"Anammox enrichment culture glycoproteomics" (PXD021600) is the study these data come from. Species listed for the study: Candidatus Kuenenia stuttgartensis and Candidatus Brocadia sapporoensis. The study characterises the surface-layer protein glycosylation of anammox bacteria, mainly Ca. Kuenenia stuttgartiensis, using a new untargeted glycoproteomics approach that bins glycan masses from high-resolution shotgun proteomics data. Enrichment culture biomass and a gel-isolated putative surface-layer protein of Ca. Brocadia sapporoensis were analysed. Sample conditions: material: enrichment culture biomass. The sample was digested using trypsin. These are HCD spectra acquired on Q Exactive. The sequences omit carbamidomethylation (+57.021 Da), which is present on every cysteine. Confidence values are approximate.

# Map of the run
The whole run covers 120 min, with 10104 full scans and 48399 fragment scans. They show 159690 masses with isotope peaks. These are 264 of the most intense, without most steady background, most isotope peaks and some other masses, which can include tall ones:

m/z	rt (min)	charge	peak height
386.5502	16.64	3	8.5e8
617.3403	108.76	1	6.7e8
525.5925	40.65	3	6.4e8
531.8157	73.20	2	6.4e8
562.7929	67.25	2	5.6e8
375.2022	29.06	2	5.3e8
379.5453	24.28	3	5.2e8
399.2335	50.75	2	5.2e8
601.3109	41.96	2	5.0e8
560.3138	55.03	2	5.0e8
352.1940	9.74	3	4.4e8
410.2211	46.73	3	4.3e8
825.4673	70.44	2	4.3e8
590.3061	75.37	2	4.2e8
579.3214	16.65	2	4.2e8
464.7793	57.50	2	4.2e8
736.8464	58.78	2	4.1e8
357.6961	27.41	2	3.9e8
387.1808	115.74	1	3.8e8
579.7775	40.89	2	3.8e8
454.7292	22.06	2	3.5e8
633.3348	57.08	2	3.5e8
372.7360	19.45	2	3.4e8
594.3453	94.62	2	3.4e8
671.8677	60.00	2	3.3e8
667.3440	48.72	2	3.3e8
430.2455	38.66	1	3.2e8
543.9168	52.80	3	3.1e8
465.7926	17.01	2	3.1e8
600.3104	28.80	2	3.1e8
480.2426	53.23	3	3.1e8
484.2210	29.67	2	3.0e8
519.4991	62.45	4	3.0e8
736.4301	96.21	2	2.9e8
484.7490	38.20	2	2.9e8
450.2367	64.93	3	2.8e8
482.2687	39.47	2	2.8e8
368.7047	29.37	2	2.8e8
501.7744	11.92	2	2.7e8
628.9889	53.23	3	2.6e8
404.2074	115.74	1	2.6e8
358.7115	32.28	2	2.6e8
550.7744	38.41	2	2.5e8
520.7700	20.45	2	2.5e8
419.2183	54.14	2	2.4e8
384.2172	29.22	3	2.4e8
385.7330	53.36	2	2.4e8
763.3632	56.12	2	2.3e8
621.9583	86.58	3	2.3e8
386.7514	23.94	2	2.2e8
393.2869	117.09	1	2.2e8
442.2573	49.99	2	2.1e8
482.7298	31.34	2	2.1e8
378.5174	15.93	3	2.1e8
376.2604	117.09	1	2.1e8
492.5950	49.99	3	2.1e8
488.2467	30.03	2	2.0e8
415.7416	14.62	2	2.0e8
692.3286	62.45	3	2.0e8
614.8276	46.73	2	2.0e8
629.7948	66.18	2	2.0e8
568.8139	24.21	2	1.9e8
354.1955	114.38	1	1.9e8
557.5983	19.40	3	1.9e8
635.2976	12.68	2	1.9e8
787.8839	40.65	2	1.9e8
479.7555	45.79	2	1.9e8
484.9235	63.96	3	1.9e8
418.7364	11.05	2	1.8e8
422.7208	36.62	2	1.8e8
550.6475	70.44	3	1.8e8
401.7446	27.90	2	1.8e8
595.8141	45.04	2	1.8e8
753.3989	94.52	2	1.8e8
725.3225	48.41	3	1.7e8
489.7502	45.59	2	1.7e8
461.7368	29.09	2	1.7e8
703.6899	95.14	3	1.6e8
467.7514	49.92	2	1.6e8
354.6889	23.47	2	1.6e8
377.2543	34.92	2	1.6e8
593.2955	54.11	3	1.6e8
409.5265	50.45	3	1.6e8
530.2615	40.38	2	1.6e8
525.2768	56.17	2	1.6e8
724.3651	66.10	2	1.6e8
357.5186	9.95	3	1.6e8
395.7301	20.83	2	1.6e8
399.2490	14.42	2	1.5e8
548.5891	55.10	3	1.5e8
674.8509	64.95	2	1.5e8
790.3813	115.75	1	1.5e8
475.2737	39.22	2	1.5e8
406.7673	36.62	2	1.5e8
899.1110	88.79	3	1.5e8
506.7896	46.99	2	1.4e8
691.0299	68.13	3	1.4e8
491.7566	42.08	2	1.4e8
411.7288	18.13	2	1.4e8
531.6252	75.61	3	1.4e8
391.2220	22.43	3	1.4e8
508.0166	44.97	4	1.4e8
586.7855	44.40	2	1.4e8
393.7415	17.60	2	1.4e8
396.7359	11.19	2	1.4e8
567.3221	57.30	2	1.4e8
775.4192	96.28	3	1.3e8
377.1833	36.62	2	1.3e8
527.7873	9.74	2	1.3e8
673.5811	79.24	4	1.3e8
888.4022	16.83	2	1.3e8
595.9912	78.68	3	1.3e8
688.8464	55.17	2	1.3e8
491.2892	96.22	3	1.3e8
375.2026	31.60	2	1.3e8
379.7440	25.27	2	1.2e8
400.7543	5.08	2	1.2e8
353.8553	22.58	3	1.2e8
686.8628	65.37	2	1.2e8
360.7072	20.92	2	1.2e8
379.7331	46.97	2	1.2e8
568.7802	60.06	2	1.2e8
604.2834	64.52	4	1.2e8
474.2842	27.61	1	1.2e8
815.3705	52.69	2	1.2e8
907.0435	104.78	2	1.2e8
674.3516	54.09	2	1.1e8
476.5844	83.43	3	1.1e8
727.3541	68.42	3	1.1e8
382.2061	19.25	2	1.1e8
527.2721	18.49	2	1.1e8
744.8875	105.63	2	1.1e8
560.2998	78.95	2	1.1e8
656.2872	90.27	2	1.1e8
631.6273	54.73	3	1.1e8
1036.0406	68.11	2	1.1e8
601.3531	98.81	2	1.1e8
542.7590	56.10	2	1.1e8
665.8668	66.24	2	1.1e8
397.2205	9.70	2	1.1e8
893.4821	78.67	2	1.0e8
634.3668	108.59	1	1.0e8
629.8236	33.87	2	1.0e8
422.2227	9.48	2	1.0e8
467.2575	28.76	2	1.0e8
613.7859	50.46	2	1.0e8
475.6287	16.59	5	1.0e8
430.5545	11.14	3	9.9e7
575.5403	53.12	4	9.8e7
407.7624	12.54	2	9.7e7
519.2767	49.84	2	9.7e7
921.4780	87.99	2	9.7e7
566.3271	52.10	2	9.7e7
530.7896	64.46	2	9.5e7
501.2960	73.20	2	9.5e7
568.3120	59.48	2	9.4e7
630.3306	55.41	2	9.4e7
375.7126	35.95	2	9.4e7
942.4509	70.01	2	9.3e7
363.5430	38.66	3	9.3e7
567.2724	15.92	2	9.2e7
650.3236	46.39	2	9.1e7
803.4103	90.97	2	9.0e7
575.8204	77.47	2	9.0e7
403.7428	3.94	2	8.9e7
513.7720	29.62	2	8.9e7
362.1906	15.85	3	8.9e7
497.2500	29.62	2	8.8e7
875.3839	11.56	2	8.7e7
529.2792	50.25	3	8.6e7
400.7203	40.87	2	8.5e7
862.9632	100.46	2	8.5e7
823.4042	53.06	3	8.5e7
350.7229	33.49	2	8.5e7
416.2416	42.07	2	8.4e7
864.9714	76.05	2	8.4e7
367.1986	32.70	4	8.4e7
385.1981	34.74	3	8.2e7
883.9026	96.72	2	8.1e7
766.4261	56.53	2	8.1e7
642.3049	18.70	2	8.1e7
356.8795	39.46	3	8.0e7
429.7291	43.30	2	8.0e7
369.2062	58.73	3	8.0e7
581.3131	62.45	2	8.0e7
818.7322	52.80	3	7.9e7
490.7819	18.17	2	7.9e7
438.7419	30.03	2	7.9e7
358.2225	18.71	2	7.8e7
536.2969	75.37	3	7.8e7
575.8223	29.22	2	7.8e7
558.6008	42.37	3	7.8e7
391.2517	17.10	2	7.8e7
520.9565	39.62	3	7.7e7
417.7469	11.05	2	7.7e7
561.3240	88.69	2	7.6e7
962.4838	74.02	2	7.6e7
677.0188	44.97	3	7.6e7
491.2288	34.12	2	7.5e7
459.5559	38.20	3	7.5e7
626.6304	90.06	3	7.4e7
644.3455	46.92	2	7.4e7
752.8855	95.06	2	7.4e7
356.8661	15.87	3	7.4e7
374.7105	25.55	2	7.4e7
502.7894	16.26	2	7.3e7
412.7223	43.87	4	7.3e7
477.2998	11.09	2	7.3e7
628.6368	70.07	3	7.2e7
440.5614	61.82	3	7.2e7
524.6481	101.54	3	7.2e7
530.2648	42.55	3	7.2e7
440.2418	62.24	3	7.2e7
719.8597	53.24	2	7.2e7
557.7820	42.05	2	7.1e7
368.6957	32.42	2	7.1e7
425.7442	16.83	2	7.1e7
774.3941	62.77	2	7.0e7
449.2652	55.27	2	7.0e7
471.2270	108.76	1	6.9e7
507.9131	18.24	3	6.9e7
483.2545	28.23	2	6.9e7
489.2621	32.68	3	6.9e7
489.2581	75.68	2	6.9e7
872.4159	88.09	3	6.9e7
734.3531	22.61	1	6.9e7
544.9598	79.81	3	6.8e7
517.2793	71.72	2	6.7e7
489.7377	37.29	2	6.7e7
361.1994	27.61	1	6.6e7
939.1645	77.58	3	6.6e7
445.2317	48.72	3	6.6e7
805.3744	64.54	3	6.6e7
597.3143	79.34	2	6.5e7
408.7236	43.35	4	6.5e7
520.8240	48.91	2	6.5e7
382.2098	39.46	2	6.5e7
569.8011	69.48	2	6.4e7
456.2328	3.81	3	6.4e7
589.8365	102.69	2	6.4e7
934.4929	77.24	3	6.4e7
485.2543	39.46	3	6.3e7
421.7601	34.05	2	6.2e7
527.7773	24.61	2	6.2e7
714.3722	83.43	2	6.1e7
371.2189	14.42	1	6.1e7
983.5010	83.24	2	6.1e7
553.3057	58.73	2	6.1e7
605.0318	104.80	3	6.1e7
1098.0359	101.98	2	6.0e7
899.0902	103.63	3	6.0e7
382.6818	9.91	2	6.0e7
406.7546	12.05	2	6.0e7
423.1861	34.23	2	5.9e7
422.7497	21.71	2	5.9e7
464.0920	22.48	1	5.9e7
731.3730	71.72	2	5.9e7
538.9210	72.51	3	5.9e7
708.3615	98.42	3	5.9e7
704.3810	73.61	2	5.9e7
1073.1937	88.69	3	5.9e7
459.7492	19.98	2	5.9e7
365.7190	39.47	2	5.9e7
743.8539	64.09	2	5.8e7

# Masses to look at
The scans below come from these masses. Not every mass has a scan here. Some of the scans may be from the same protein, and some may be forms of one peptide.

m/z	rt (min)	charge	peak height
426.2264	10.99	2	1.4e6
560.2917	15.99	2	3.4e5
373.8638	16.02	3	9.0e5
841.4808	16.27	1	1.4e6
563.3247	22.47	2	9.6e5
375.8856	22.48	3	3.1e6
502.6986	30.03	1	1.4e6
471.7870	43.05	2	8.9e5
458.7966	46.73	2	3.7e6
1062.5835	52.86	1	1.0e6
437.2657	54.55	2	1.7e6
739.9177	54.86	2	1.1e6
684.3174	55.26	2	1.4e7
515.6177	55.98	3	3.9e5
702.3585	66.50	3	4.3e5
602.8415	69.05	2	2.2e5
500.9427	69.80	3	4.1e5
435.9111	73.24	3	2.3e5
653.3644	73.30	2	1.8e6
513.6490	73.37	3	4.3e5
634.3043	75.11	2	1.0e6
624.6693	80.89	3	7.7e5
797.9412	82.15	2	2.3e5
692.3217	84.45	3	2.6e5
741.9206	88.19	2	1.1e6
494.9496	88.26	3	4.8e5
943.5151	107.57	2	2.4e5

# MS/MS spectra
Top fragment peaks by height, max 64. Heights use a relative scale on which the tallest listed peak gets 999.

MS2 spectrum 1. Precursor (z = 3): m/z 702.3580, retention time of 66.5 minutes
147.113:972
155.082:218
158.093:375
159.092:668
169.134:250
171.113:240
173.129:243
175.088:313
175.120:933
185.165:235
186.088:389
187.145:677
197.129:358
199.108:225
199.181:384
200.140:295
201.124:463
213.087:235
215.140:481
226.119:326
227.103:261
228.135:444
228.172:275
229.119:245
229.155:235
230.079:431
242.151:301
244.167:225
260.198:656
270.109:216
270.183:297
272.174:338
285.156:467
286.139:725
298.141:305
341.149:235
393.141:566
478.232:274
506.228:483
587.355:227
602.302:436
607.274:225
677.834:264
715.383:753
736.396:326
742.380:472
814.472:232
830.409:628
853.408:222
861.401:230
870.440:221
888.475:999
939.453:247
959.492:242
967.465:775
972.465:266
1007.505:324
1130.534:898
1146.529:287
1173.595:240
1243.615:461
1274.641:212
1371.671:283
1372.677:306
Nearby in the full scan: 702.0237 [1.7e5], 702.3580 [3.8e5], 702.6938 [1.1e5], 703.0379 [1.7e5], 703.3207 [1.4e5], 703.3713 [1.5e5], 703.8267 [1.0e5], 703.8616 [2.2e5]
Matched peaks:
175.120,y1
602.302,y4
715.383,y5
830.409,y6
967.465,y7
1130.534,y8
1243.615,y9
1371.671,y10
228.172,b2
1274.641,b10
158.093,y1-17
677.834,y10-17^2+
1372.677,b11-17
393.141,YDN internal
506.228,YDNI internal
Interpretation: VKYDNIQIYHDIYYTR with an M+1 precursor
Probability: 0.90
Alternative assignments: VKYDN[Deamidated]IQIYHDIYYTR - 0.05
The extra dalton could be deamidation or an isotope peak.
Protein: Signal peptidase I (KSMBR1_0166, A0A2C9CAG0, Kuenenia stuttgartiensis)

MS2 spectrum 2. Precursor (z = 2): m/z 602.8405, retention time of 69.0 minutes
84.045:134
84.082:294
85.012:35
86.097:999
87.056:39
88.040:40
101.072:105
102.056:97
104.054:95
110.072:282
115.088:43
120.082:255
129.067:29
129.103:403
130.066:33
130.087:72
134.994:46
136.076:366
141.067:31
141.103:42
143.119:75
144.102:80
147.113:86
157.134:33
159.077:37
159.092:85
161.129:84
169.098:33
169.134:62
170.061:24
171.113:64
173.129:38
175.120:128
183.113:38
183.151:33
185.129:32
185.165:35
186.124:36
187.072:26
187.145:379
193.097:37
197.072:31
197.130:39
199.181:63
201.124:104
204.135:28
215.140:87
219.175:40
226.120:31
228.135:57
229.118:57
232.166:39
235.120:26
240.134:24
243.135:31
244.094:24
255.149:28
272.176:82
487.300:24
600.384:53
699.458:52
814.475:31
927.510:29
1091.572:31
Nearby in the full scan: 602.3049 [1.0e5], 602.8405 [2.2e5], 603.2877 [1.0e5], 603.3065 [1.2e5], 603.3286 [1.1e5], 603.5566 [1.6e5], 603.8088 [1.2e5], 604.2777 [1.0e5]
Matched peaks:
175.120,y1
487.300,y4
600.384,y5
699.458,y6
814.475,y7
171.113,b2
228.135,b3
143.119,a2
86.097,Imm-L/I
87.056,Imm-N
88.040,Imm-D
136.076,Imm-Y
Interpretation: LGGYDVLVNVR
Probability: 0.95
Protein: Small ribosomal subunit protein uS9 (rpsI, Q1Q7L7, Kuenenia stuttgartiensis)

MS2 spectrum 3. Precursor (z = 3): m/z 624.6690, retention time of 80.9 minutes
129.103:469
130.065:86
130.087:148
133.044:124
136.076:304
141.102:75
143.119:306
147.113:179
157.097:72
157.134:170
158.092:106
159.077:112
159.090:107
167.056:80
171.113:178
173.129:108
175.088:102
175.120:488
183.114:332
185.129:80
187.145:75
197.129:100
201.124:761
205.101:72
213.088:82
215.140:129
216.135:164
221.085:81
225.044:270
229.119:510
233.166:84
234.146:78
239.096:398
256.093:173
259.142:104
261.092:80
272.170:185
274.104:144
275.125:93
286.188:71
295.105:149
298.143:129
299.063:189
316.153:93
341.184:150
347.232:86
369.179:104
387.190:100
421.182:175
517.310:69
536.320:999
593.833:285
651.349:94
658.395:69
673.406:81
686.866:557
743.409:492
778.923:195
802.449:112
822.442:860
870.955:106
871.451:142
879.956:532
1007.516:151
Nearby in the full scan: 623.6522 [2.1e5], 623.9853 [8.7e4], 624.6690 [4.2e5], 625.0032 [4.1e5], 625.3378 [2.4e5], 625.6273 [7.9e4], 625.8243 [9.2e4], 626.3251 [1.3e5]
Matched peaks:
175.120,y1
673.406,y6
802.449,y7
536.320,y9^2+
593.833,y10^2+
651.349,y11^2+
686.866,y12^2+
743.409,y13^2+
778.923,y14^2+
822.442,y15^2+
879.956,y16^2+
229.119,b2
316.153,b3
387.190,b4
158.092,y1-17
259.142,y2-17
870.955,y16-18^2+
871.451,y16-17^2+
298.143,b3-18
369.179,b4-18
201.124,a2
143.119,GL-28 internal
157.134,AL-28 internal
159.077,SA internal
171.113,GL internal
185.129,AL internal
187.145,LT-28 internal
197.129,LT-18 internal
215.140,LT internal
256.093,DSA-18 internal
274.104,DSA internal
Interpretation: IDSALADDLRENGLLTR
Probability: 0.99
Protein: Small ribosomal subunit protein uS9 (rpsI, Q1Q7L7, Kuenenia stuttgartiensis)

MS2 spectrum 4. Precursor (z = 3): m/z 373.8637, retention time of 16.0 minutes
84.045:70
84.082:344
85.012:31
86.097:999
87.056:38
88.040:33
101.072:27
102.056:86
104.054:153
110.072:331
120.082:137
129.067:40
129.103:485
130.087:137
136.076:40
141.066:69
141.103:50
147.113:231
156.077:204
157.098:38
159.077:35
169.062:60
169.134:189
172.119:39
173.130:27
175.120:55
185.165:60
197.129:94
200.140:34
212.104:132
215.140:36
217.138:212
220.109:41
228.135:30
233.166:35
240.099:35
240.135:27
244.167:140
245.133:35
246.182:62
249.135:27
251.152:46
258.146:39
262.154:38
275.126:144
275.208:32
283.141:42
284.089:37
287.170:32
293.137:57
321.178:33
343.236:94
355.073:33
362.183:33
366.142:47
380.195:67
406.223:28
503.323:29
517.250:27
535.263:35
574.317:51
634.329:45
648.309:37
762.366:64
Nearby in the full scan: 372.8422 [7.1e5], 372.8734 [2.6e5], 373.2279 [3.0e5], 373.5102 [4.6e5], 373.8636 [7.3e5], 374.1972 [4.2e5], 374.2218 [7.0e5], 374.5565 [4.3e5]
Matched peaks:
147.113,y1
275.208,y2
762.366,y6
245.133,b2
129.103,y1-18
130.087,y1-17
258.146,y4-18^2+
217.138,a2
84.045,Imm-E-18
84.082,Imm-K-17
86.097,Imm-L/I
87.056,Imm-N
88.040,Imm-D
102.056,Imm-E
104.054,Imm-M
Interpretation: IMLNDEEKK
Probability: 0.99
Protein: DNA-directed RNA polymerase subunit omega (rpoZ, Q1Q2T3, Kuenenia stuttgartiensis)

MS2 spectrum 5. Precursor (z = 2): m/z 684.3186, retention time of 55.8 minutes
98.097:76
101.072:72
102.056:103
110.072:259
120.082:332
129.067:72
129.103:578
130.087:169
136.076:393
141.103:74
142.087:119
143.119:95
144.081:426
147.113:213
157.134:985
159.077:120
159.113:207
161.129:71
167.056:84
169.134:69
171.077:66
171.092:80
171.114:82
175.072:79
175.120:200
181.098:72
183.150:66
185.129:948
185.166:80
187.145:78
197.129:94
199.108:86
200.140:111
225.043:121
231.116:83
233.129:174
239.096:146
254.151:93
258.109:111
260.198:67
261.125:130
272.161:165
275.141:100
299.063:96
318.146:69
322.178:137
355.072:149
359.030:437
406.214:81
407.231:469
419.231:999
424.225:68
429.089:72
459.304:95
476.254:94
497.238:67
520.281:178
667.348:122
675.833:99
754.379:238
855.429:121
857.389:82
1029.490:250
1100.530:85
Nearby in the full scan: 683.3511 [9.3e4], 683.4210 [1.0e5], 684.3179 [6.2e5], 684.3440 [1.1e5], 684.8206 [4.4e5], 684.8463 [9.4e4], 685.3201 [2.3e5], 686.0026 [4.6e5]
Matched peaks: no ion series assigned
Interpretation: unknown

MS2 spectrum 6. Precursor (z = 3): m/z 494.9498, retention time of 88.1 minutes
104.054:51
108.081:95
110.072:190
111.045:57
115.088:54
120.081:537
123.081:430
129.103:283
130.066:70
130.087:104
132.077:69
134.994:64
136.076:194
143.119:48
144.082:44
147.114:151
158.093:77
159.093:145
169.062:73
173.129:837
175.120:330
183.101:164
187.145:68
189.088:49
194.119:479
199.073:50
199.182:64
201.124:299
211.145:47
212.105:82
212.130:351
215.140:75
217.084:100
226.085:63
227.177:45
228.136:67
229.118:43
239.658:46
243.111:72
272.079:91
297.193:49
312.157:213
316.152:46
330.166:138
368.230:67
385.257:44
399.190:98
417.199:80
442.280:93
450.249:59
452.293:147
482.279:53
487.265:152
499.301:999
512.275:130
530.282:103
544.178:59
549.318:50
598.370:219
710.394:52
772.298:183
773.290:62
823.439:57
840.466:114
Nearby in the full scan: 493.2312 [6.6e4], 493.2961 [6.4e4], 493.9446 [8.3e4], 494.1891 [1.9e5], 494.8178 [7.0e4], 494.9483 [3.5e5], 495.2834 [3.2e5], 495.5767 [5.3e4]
Matched peaks:
175.120,y1
385.257,y3
442.280,y4
499.301,y5
598.370,y6
840.466,y8
201.124,b2
316.152,b3
417.199,b4
530.282,b5
158.093,y1-17
368.230,y3-17
482.279,y5-17
823.439,y8-17
399.190,b4-18
512.275,b5-18
173.129,a2
212.105,GGP internal
312.157,LDT-18 internal
330.166,LDT internal
Interpretation: SLDTLINQVGGPLR
Probability: 0.99
Protein: DNA-directed RNA polymerase subunit omega (rpoZ, Q1Q2T3, Kuenenia stuttgartiensis)

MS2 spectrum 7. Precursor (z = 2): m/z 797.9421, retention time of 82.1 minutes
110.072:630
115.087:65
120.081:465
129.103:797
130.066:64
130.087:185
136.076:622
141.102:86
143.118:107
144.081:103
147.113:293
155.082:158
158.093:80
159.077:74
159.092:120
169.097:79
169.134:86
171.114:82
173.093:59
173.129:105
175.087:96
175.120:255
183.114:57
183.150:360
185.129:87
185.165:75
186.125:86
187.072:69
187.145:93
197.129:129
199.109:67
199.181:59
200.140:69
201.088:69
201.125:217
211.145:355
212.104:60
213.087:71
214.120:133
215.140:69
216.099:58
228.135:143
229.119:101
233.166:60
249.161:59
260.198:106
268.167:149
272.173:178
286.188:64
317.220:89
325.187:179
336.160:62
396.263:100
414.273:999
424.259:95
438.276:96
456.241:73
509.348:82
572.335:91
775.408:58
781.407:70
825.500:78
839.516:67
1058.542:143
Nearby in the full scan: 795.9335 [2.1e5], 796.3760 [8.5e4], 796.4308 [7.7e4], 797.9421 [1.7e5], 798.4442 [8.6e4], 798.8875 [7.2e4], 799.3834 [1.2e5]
Matched peaks:
147.113,y1
260.198,y2
317.220,y3
414.273,y4
1058.542,y10
211.145,b2
438.276,b4
129.103,y1-18
130.087,y1-17
396.263,y4-18
183.150,a2
268.167,PGL internal
325.187,PLN internal
424.259,PLNV internal
Interpretation: LPLNVSAEELDPGLK
Probability: 0.99
Protein: Putative membrane protein (KsCSTR_33600, Q1Q4D7, Kuenenia stuttgartiensis)

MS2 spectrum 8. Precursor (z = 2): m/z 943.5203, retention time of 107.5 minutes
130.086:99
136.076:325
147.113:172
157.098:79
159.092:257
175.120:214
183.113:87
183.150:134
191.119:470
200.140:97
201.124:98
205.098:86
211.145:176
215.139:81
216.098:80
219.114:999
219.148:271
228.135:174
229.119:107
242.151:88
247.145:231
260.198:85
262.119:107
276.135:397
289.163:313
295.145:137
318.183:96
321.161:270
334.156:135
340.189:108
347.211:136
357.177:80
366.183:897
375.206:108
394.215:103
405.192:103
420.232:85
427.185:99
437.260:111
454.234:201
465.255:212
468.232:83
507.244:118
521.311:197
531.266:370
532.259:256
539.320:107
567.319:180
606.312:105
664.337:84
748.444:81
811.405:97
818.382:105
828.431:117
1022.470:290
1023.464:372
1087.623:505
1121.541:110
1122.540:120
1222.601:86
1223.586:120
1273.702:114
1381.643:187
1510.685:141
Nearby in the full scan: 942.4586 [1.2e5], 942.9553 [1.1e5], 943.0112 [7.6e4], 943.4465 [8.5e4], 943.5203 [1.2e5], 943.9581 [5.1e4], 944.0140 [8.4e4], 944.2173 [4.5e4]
Matched peaks:
147.113,y1
260.198,y2
521.311,y4
748.444,y6
1087.623,y9
1273.702,y10
219.114,b2
366.183,b3
465.255,b4
130.086,y1-17
191.119,a2
437.260,a4
340.189,PLE internal
357.177,LEN internal
375.206,INF internal
394.215,FFV internal
454.234,PLEN internal
567.319,PLENI internal
159.092,Imm-W
Interpretation: AFFVFWPLENINFIK with an M+1 precursor
Probability: 0.90
Protein: Signal peptidase I (KSMBR1_0166, A0A2C9CAG0, Kuenenia stuttgartiensis)

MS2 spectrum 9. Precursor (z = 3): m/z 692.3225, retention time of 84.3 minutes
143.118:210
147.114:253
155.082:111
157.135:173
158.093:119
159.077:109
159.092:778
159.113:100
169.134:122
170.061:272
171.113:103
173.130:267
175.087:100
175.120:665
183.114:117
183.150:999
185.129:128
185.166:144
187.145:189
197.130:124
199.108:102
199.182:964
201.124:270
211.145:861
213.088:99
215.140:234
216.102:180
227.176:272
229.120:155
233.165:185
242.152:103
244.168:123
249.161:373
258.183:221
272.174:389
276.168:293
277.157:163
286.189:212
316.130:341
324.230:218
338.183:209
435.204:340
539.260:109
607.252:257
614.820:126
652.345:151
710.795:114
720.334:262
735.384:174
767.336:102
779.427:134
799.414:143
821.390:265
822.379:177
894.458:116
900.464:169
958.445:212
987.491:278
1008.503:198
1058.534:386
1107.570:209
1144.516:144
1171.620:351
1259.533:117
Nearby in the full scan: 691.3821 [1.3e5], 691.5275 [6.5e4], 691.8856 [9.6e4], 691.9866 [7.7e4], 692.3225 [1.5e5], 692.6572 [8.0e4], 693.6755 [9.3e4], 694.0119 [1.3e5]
Matched peaks:
175.120,y1
435.204,y3
607.252,y5
720.334,y6
821.390,y7
958.445,y8
1144.516,y10
1259.533,y11
227.176,b2
158.093,y1-17
199.182,a2
159.092,Imm-W
Interpretation: IIWELCDGEHTIGDMER with an M+1 precursor
Probability: 0.99
Protein: Coenzyme PQQ synthesis protein D (KsCSTR_16820, Q1Q200, Kuenenia stuttgartiensis)

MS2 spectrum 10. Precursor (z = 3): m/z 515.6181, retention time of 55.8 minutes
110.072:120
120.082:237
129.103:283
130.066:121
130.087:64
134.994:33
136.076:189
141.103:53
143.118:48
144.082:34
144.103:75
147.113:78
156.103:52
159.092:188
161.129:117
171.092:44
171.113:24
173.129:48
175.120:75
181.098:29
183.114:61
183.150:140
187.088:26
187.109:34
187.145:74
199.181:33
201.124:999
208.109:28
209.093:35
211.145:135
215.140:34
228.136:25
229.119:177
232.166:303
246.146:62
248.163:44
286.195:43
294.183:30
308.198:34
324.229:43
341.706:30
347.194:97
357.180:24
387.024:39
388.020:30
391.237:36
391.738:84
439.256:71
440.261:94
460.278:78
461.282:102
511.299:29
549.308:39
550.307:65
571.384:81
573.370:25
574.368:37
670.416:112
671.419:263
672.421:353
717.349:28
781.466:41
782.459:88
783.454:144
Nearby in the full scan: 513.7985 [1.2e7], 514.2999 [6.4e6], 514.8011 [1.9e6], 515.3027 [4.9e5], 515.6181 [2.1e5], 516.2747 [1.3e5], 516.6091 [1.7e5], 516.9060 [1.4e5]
Matched peaks:
147.113,y1
248.163,y2
571.384,y5
286.195,y5^2+
717.349,b6
129.103,y1-18
130.087,y1-17
159.092,Imm-W
Interpretation: KTTQEEWAPLLTK
Probability: 0.90
Protein: Uncharacterized protein (KsCSTR_12340, Q1PY77, Kuenenia stuttgartiensis)

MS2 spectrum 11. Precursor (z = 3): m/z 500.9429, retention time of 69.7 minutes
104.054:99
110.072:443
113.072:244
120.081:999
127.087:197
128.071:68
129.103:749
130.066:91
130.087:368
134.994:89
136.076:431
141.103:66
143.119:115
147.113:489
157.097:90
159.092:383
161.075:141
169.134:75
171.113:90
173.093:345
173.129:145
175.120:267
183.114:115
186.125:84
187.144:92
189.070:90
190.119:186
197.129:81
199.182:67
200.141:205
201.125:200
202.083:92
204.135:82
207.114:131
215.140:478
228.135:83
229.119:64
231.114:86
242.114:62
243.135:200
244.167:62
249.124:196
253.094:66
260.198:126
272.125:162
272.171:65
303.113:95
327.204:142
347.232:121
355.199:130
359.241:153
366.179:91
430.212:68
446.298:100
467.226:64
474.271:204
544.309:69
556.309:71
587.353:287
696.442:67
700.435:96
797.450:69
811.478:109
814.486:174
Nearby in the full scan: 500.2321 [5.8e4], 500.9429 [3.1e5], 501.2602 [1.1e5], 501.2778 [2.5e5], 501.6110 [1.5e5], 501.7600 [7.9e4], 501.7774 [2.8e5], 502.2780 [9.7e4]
Matched peaks:
147.113,y1
260.198,y2
347.232,y3
446.298,y4
696.442,y6
811.478,y7
556.309,y10^2+
243.135,b2
129.103,y1-18
130.087,y1-17
215.140,a2
366.179,DHI internal
110.072,Imm-H
120.081,Imm-F
Interpretation: IEFSNVDHIVSLK
Probability: 0.99
Protein: Signal peptidase I (KSMBR1_0166, A0A2C9CAG0, Kuenenia stuttgartiensis)

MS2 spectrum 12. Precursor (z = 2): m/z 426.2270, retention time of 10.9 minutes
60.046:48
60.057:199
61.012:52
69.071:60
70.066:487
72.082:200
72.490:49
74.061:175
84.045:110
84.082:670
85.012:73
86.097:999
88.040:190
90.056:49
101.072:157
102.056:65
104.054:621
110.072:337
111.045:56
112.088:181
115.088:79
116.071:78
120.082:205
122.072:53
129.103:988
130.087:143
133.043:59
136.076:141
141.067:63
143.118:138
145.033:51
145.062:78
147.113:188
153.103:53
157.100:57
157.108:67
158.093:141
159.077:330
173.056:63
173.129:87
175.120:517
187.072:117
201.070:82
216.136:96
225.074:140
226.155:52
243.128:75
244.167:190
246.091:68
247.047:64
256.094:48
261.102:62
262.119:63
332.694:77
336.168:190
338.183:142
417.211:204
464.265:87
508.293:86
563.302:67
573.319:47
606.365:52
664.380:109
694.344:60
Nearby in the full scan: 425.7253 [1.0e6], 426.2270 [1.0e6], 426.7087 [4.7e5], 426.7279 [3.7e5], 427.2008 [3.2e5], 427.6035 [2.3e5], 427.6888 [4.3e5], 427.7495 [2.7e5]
Matched peaks:
147.113,y1
244.167,y2
606.365,y5
246.091,b2
129.103,y1-18
130.087,y1-17
226.155,y2-18
60.046,Imm-S
70.066,Imm-P
84.082,Imm-K-17
104.054,Imm-M
120.082,Imm-F
Interpretation: MNFSKPK
Probability: 0.35
Alternative assignments: other - 0.65
Protein: Coenzyme PQQ synthesis protein D (KsCSTR_16820, Q1Q200, Kuenenia stuttgartiensis), if the peptide is right

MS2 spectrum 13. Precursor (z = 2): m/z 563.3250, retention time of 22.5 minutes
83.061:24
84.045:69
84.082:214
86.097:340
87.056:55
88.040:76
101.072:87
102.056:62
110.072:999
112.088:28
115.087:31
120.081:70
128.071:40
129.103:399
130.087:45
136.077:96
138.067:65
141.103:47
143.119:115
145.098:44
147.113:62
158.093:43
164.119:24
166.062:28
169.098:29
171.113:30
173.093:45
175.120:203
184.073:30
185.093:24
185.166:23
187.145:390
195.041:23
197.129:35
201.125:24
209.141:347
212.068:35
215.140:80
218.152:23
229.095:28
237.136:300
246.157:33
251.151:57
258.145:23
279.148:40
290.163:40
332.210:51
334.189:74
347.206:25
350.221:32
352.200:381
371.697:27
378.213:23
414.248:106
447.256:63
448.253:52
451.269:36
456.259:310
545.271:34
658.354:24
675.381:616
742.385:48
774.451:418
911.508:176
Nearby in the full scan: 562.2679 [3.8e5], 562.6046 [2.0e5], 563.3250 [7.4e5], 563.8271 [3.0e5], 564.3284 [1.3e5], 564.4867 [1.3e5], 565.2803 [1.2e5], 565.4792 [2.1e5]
Matched peaks:
175.120,y1
246.157,y2
347.206,y3
448.253,y4
675.381,y6
774.451,y7
911.508,y8
456.259,y8^2+
215.140,b2
352.200,b3
451.269,b4
158.093,y1-17
545.271,y5-17
658.354,y6-17
447.256,y8-18^2+
197.129,b2-18
334.189,b3-18
187.145,a2
145.098,TA-28 internal
173.093,TA internal
209.141,HV-28 internal
237.136,HV internal
251.151,IH internal
350.221,IHV internal
86.097,Imm-L/I
87.056,Imm-N
110.072,Imm-H
112.088,Imm-R-17
Interpretation: TIHVLNTTAR
Probability: 0.99
Protein: Coenzyme PQQ synthesis protein D (KsCSTR_16820, Q1Q200, Kuenenia stuttgartiensis)

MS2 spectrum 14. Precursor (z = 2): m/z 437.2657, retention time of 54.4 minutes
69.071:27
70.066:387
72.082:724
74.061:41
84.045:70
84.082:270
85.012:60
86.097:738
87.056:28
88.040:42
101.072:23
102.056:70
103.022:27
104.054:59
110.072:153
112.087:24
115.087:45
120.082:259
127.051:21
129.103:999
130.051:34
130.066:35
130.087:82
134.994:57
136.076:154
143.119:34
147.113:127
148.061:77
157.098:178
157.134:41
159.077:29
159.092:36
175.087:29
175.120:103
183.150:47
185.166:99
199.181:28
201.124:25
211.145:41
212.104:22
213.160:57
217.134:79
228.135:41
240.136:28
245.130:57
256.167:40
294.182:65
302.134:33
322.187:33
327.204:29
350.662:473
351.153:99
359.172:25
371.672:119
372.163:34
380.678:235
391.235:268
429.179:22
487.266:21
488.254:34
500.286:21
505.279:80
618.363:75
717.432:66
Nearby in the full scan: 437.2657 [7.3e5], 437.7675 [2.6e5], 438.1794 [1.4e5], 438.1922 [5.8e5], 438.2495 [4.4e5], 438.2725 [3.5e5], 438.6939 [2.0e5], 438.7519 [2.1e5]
Matched peaks:
147.113,y1
294.182,y2
391.235,y3
505.279,y4
618.363,y5
717.432,y6
157.098,b2
256.167,b3
130.087,y1-17
487.266,y4-18
488.254,y4-17
129.103,a2
185.166,VL-28 internal
212.104,NP internal
213.160,VL internal
217.134,PF-28 internal
228.135,LN internal
245.130,PF internal
327.204,VLN internal
359.172,NPF internal
70.066,Imm-P
72.082,Imm-V
84.082,Imm-K-17
86.097,Imm-L/I
87.056,Imm-N
120.082,Imm-F
Interpretation: GVVLNPFK
Probability: 0.99
Protein: Small ribosomal subunit protein uS9 (rpsI, Q1Q7L7, Kuenenia stuttgartiensis)

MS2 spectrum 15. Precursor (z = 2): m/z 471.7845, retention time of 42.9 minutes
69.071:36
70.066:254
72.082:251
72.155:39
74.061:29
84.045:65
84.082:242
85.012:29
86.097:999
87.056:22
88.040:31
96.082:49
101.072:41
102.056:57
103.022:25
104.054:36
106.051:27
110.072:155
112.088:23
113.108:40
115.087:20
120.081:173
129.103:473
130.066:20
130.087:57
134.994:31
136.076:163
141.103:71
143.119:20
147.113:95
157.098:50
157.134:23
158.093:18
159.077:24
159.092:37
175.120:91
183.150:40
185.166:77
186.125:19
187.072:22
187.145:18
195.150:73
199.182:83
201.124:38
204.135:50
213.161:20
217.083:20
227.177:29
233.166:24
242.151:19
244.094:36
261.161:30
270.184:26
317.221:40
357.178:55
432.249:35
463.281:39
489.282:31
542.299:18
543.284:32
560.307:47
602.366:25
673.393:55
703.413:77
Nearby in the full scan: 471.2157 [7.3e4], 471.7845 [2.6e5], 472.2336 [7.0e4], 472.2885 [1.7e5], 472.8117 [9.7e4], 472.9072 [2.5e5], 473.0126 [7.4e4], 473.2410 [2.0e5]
Matched peaks:
147.113,y1
204.135,y2
317.221,y3
432.249,y4
560.307,y5
673.393,y6
157.098,b2
270.184,b3
130.087,y1-17
186.125,y2-18
542.299,y5-18
543.284,y5-17
129.103,a2
463.281,prec-17^2+
185.166,VI-28 internal
199.182,II-28 internal
213.161,VI internal
227.177,II internal
242.151,IQ internal
244.094,QD internal
357.178,IQD internal
72.082,Imm-V
84.045,Imm-Q-17
84.082,Imm-K-17
86.097,Imm-L/I
88.040,Imm-D
101.072,Imm-Q
Interpretation: GVIIQDIGK
Probability: 0.90
Protein: Coenzyme PQQ synthesis protein D (KsCSTR_16820, Q1Q200, Kuenenia stuttgartiensis)

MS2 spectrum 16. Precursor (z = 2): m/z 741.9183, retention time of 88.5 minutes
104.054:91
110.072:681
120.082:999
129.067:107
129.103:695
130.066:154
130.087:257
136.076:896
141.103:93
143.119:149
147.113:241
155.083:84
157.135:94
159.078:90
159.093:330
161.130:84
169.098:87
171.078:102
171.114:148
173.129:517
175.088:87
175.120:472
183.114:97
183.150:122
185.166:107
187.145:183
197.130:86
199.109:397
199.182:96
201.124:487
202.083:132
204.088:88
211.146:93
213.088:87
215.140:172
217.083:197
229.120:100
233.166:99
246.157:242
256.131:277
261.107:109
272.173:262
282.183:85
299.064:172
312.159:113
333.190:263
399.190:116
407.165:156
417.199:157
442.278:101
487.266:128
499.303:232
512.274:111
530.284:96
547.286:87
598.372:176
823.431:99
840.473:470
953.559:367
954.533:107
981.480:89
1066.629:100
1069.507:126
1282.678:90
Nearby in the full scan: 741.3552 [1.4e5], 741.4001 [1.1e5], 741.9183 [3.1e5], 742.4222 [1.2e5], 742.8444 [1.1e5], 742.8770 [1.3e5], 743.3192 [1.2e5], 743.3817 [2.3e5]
Same neutral mass as scan 6, at another charge and at about the same time. The peaks in common include that scan's b2, b4, b5, y1, y4, y5, y6 and y8.
Matched peaks:
175.120,y1
442.278,y4
499.303,y5
598.372,y6
840.473,y8
953.559,y9
1066.629,y10
201.124,b2
417.199,b4
530.284,b5
183.114,b2-18
399.190,b4-18
512.274,b5-18
173.129,a2
Interpretation: SLDTLINQVGGPLR
Probability: 0.99
Protein: DNA-directed RNA polymerase subunit omega (rpoZ, Q1Q2T3, Kuenenia stuttgartiensis)

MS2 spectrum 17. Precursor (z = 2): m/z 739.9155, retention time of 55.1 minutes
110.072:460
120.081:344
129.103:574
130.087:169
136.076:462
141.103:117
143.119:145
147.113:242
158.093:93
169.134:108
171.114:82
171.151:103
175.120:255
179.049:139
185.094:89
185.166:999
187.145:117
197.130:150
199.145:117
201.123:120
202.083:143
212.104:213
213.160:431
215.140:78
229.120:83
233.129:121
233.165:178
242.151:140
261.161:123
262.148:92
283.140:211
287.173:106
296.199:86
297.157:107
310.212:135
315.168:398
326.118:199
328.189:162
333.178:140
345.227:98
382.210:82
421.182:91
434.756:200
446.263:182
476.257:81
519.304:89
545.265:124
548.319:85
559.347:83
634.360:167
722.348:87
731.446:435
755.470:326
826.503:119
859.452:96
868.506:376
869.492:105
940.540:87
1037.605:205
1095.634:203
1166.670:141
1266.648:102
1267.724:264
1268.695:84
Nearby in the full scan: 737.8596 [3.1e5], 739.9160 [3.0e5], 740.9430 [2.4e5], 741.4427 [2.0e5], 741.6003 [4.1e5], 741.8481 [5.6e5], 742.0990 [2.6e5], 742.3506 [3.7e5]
Matched peaks:
147.113,y1
333.178,y3
446.263,y4
559.347,y5
755.470,y7
826.503,y8
940.540,y9
1037.605,y10
519.304,y10^2+
213.160,b2
328.189,b3
129.103,y1-18
130.087,y1-17
315.168,y3-18
185.166,a2
283.140,PNA internal
310.212,PVI internal
382.210,NAPV internal
Interpretation: VIDNPNAPVILADK
Probability: 0.99
Protein: Putative membrane protein (KsCSTR_33600, Q1Q4D7, Kuenenia stuttgartiensis)

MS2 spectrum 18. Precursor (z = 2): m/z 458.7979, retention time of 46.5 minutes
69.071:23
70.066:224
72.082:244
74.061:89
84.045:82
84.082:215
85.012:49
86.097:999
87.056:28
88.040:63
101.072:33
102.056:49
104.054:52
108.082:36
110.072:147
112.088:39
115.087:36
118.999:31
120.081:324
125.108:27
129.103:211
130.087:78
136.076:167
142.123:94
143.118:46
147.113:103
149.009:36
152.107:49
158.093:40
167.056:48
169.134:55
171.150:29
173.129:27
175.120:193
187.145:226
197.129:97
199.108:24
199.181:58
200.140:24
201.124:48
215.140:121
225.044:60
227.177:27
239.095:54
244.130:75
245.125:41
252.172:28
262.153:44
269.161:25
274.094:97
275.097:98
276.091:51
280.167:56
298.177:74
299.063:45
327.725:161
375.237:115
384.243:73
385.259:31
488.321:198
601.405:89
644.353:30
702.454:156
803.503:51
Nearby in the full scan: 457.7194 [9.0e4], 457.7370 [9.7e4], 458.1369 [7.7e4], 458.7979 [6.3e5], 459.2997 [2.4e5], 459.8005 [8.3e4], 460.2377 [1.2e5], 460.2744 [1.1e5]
Matched peaks:
175.120,y1
262.153,y2
375.237,y3
488.321,y4
601.405,y5
702.454,y6
803.503,y7
215.140,b2
158.093,y1-17
245.125,y2-17
197.129,b2-18
298.177,b3-18
187.145,a2
74.061,Imm-T
86.097,Imm-L/I
112.088,Imm-R-17
Interpretation: LTTLIISR
Probability: 0.99
Protein: DNA-directed RNA polymerase subunit omega (rpoZ, Q1Q2T3, Kuenenia stuttgartiensis)

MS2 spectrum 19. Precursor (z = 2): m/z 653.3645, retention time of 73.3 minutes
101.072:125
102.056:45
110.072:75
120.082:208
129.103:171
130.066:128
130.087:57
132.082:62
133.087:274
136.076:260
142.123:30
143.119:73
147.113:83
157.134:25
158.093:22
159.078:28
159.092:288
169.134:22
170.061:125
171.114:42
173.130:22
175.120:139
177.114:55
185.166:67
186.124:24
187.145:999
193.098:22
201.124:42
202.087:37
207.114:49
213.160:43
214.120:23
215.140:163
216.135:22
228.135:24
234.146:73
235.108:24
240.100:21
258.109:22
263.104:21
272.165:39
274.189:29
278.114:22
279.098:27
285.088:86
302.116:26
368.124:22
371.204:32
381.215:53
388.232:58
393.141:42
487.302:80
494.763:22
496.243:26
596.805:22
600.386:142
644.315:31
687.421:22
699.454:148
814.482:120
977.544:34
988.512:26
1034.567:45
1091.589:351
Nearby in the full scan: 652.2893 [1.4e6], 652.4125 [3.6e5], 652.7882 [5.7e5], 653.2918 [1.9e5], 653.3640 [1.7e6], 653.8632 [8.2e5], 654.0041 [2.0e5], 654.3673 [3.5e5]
Relative to scan 2, the neutral mass is about 101.05 Da heavier. Recurring here: scan 2's y1, y4, y5, y6 and y7. Shifted by that mass: that scan's b2 to 272.165 (b3 here).
Matched peaks:
175.120,y1
274.189,y2
388.232,y3
487.302,y4
600.386,y5
699.454,y6
814.482,y7
977.544,y8
1034.567,y9
1091.589,y10
215.140,b2
272.165,b3
158.093,y1-17
371.204,y3-17
187.145,a2
143.119,LG-28 internal
171.114,LG internal
185.166,VL-28 internal
186.124,VN-28 internal
213.160,VL internal
214.120,VN internal
228.135,LGG internal
278.114,GGY internal
279.098,YD internal
393.141,GGYD internal
136.076,Imm-Y
Interpretation: TLGGYDVLVNVR
Probability: 0.99
Protein: Small ribosomal subunit protein uS9 (rpsI, Q1Q7L7, Kuenenia stuttgartiensis)

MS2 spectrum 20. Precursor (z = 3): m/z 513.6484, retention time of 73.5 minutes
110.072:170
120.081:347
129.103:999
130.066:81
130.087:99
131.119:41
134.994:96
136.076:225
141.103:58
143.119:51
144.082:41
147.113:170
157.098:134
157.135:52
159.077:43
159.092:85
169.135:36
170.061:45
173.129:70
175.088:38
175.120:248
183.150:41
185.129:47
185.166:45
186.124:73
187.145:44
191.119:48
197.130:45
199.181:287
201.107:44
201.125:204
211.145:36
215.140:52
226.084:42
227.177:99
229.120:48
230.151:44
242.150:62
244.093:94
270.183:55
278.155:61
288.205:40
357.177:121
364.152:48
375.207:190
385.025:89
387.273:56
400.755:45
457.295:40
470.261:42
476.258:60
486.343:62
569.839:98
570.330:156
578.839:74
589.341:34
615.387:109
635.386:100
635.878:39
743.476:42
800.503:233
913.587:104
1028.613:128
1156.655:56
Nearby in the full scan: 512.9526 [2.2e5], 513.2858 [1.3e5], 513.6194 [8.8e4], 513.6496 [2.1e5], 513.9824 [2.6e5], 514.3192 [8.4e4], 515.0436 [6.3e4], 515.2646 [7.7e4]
Relative to scan 15, this peptide measures about 596.37 Da heavier. The peaks in common include that scan's b2 and b3. Shifted by that mass: that scan's y1 to 743.476 (y6 here), y2 to 800.503 (y7 here), y3 to 913.587 (y8 here), y4 to 1028.613 (y9 here).
Matched peaks:
175.120,y1
288.205,y2
387.273,y3
486.343,y4
615.387,y5
743.476,y6
800.503,y7
400.755,y7^2+
913.587,y8
457.295,y8^2+
1028.613,y9
578.839,y10^2+
635.386,y11^2+
157.098,b2
270.183,b3
569.839,y10-18^2+
570.330,y10-17^2+
129.103,a2
186.124,GK internal
199.181,II-28 internal
201.125,DI-28 internal
227.177,II internal
229.120,DI internal
242.150,IQ internal
244.093,QD internal
357.177,IQD internal
470.261,IIQD internal
Interpretation: GVIIQDIGKEVVLR
Probability: 0.99
Protein: Coenzyme PQQ synthesis protein D (KsCSTR_16820, Q1Q200, Kuenenia stuttgartiensis)

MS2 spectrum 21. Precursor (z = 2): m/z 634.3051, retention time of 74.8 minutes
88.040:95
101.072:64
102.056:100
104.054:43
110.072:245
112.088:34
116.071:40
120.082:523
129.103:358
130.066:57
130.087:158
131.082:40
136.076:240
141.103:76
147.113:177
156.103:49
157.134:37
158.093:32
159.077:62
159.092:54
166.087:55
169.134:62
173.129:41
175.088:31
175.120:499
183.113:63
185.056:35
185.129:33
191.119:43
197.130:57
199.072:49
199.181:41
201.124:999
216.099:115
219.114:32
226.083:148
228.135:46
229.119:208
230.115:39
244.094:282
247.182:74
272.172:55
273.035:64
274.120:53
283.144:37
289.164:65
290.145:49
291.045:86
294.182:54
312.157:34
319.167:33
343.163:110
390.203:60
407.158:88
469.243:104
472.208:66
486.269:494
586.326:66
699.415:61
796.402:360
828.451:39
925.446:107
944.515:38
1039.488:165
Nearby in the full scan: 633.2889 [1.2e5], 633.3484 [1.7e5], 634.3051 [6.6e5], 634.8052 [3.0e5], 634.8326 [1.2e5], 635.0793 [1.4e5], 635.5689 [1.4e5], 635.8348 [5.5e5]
Matched peaks:
175.120,y1
290.145,y2
486.269,y4
796.402,y6
925.446,y7
1039.488,y8
229.119,b2
343.163,b3
472.208,b4
158.093,y1-17
469.243,y4-17
88.040,a1
201.124,a2
169.134,PV-28 internal
197.130,PV internal
216.099,NE-28 internal
226.083,NE-18 internal
228.135,IN internal
244.094,NE internal
312.157,PVD internal
407.158,NEY internal
102.056,Imm-E
112.088,Imm-R-17
120.082,Imm-F
136.076,Imm-Y
Interpretation: DINEYFPVDR
Probability: 0.99
Protein: Small ribosomal subunit protein uS9 (rpsI, Q1Q7L7, Kuenenia stuttgartiensis)

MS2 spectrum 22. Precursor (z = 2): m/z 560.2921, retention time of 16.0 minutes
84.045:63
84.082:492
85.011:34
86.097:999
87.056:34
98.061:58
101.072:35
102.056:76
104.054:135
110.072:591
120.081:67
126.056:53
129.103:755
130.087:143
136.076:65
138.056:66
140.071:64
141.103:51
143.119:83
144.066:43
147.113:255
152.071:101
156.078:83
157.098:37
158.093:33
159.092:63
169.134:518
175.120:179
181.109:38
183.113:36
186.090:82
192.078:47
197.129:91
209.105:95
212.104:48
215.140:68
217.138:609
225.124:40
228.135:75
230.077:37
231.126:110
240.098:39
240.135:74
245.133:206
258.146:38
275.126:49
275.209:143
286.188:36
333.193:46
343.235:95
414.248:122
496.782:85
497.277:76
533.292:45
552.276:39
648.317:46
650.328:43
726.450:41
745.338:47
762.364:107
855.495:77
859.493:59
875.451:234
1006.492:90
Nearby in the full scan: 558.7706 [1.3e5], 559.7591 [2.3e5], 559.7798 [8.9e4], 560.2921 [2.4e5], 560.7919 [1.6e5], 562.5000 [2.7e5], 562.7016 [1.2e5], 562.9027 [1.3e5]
Same neutral mass as scan 4, in a different charge state and at about the same time. Shared peaks include that scan's b2, y1, y2 and y6.
Matched peaks:
147.113,y1
275.209,y2
533.292,y4
648.317,y5
762.364,y6
875.451,y7
1006.492,y8
245.133,b2
129.103,y1-18
130.087,y1-17
258.146,y4-18^2+
745.338,y6-17
217.138,a2
84.045,Imm-E-18
84.082,Imm-K-17
86.097,Imm-L/I
87.056,Imm-N
102.056,Imm-E
104.054,Imm-M
Interpretation: IMLNDEEKK
Probability: 0.99
Protein: DNA-directed RNA polymerase subunit omega (rpoZ, Q1Q2T3, Kuenenia stuttgartiensis)

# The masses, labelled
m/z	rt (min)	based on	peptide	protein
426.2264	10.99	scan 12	MNFSKPK (only a guess)	Coenzyme PQQ synthesis protein D (Q1Q200), if the peptide is right
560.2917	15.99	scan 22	IMLNDEEKK	rpoZ
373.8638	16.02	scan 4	IMLNDEEKK	rpoZ
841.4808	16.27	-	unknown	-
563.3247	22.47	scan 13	TIHVLNTTAR	Coenzyme PQQ synthesis protein D (Q1Q200)
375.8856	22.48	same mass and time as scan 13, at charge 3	TIHVLNTTAR	Coenzyme PQQ synthesis protein D (Q1Q200)
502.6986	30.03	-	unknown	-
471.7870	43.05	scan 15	GVIIQDIGK	Coenzyme PQQ synthesis protein D (Q1Q200)
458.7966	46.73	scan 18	LTTLIISR	rpoZ
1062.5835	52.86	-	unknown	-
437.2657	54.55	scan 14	GVVLNPFK	rpsI
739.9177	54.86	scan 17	VIDNPNAPVILADK	Putative membrane protein (Q1Q4D7)
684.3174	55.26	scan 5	unknown	-
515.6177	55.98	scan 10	KTTQEEWAPLLTK	Uncharacterized protein (Q1PY77)
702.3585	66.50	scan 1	VKYDNIQIYHDIYYTR with an M+1 precursor	Signal peptidase I (A0A2C9CAG0)
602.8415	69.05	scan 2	LGGYDVLVNVR	rpsI
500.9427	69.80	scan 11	IEFSNVDHIVSLK	Signal peptidase I (A0A2C9CAG0)
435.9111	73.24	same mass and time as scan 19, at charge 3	TLGGYDVLVNVR	rpsI
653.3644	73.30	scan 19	TLGGYDVLVNVR	rpsI
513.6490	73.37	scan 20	GVIIQDIGKEVVLR	Coenzyme PQQ synthesis protein D (Q1Q200)
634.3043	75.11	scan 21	DINEYFPVDR	rpsI
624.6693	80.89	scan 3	IDSALADDLRENGLLTR	rpsI
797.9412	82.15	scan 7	LPLNVSAEELDPGLK	Putative membrane protein (Q1Q4D7)
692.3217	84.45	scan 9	IIWELCDGEHTIGDMER with an M+1 precursor	Coenzyme PQQ synthesis protein D (Q1Q200)
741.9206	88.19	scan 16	SLDTLINQVGGPLR	rpoZ
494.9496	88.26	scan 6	SLDTLINQVGGPLR	rpoZ
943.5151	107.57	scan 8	AFFVFWPLENINFIK with an M+1 precursor	Signal peptidase I (A0A2C9CAG0)

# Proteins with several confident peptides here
- Scans 1, 8 and 11: 3 peptides of Signal peptidase I (KSMBR1_0166, A0A2C9CAG0, Kuenenia stuttgartiensis). These scans cover residues 386-398, 434-449 and 496-510 of its 510 residues.
- Scans 2, 3, 14, 19 and 21: 5 peptides of Small ribosomal subunit protein uS9 (rpsI, Q1Q7L7, Kuenenia stuttgartiensis). These scans cover residues 35-44, 47-54, 58-69 and 91-107 of its 131 residues.
- Scans 4, 6, 16, 18 and 22: 3 peptides of DNA-directed RNA polymerase subunit omega (rpoZ, Q1Q2T3, Kuenenia stuttgartiensis). These scans cover residues 5-26 and 58-66 of its 66 residues.
- Scans 7 and 17: 2 peptides of Putative membrane protein (KsCSTR_33600, Q1Q4D7, Kuenenia stuttgartiensis). These scans cover residues 448-461 and 513-527 of its 664 residues.
- Scans 9, 13, 15 and 20: 4 peptides of Coenzyme PQQ synthesis protein D (KsCSTR_16820, Q1Q200, Kuenenia stuttgartiensis). These scans cover residues 12-25 and 31-57 of its 91 residues. Scan 12 may belong here too.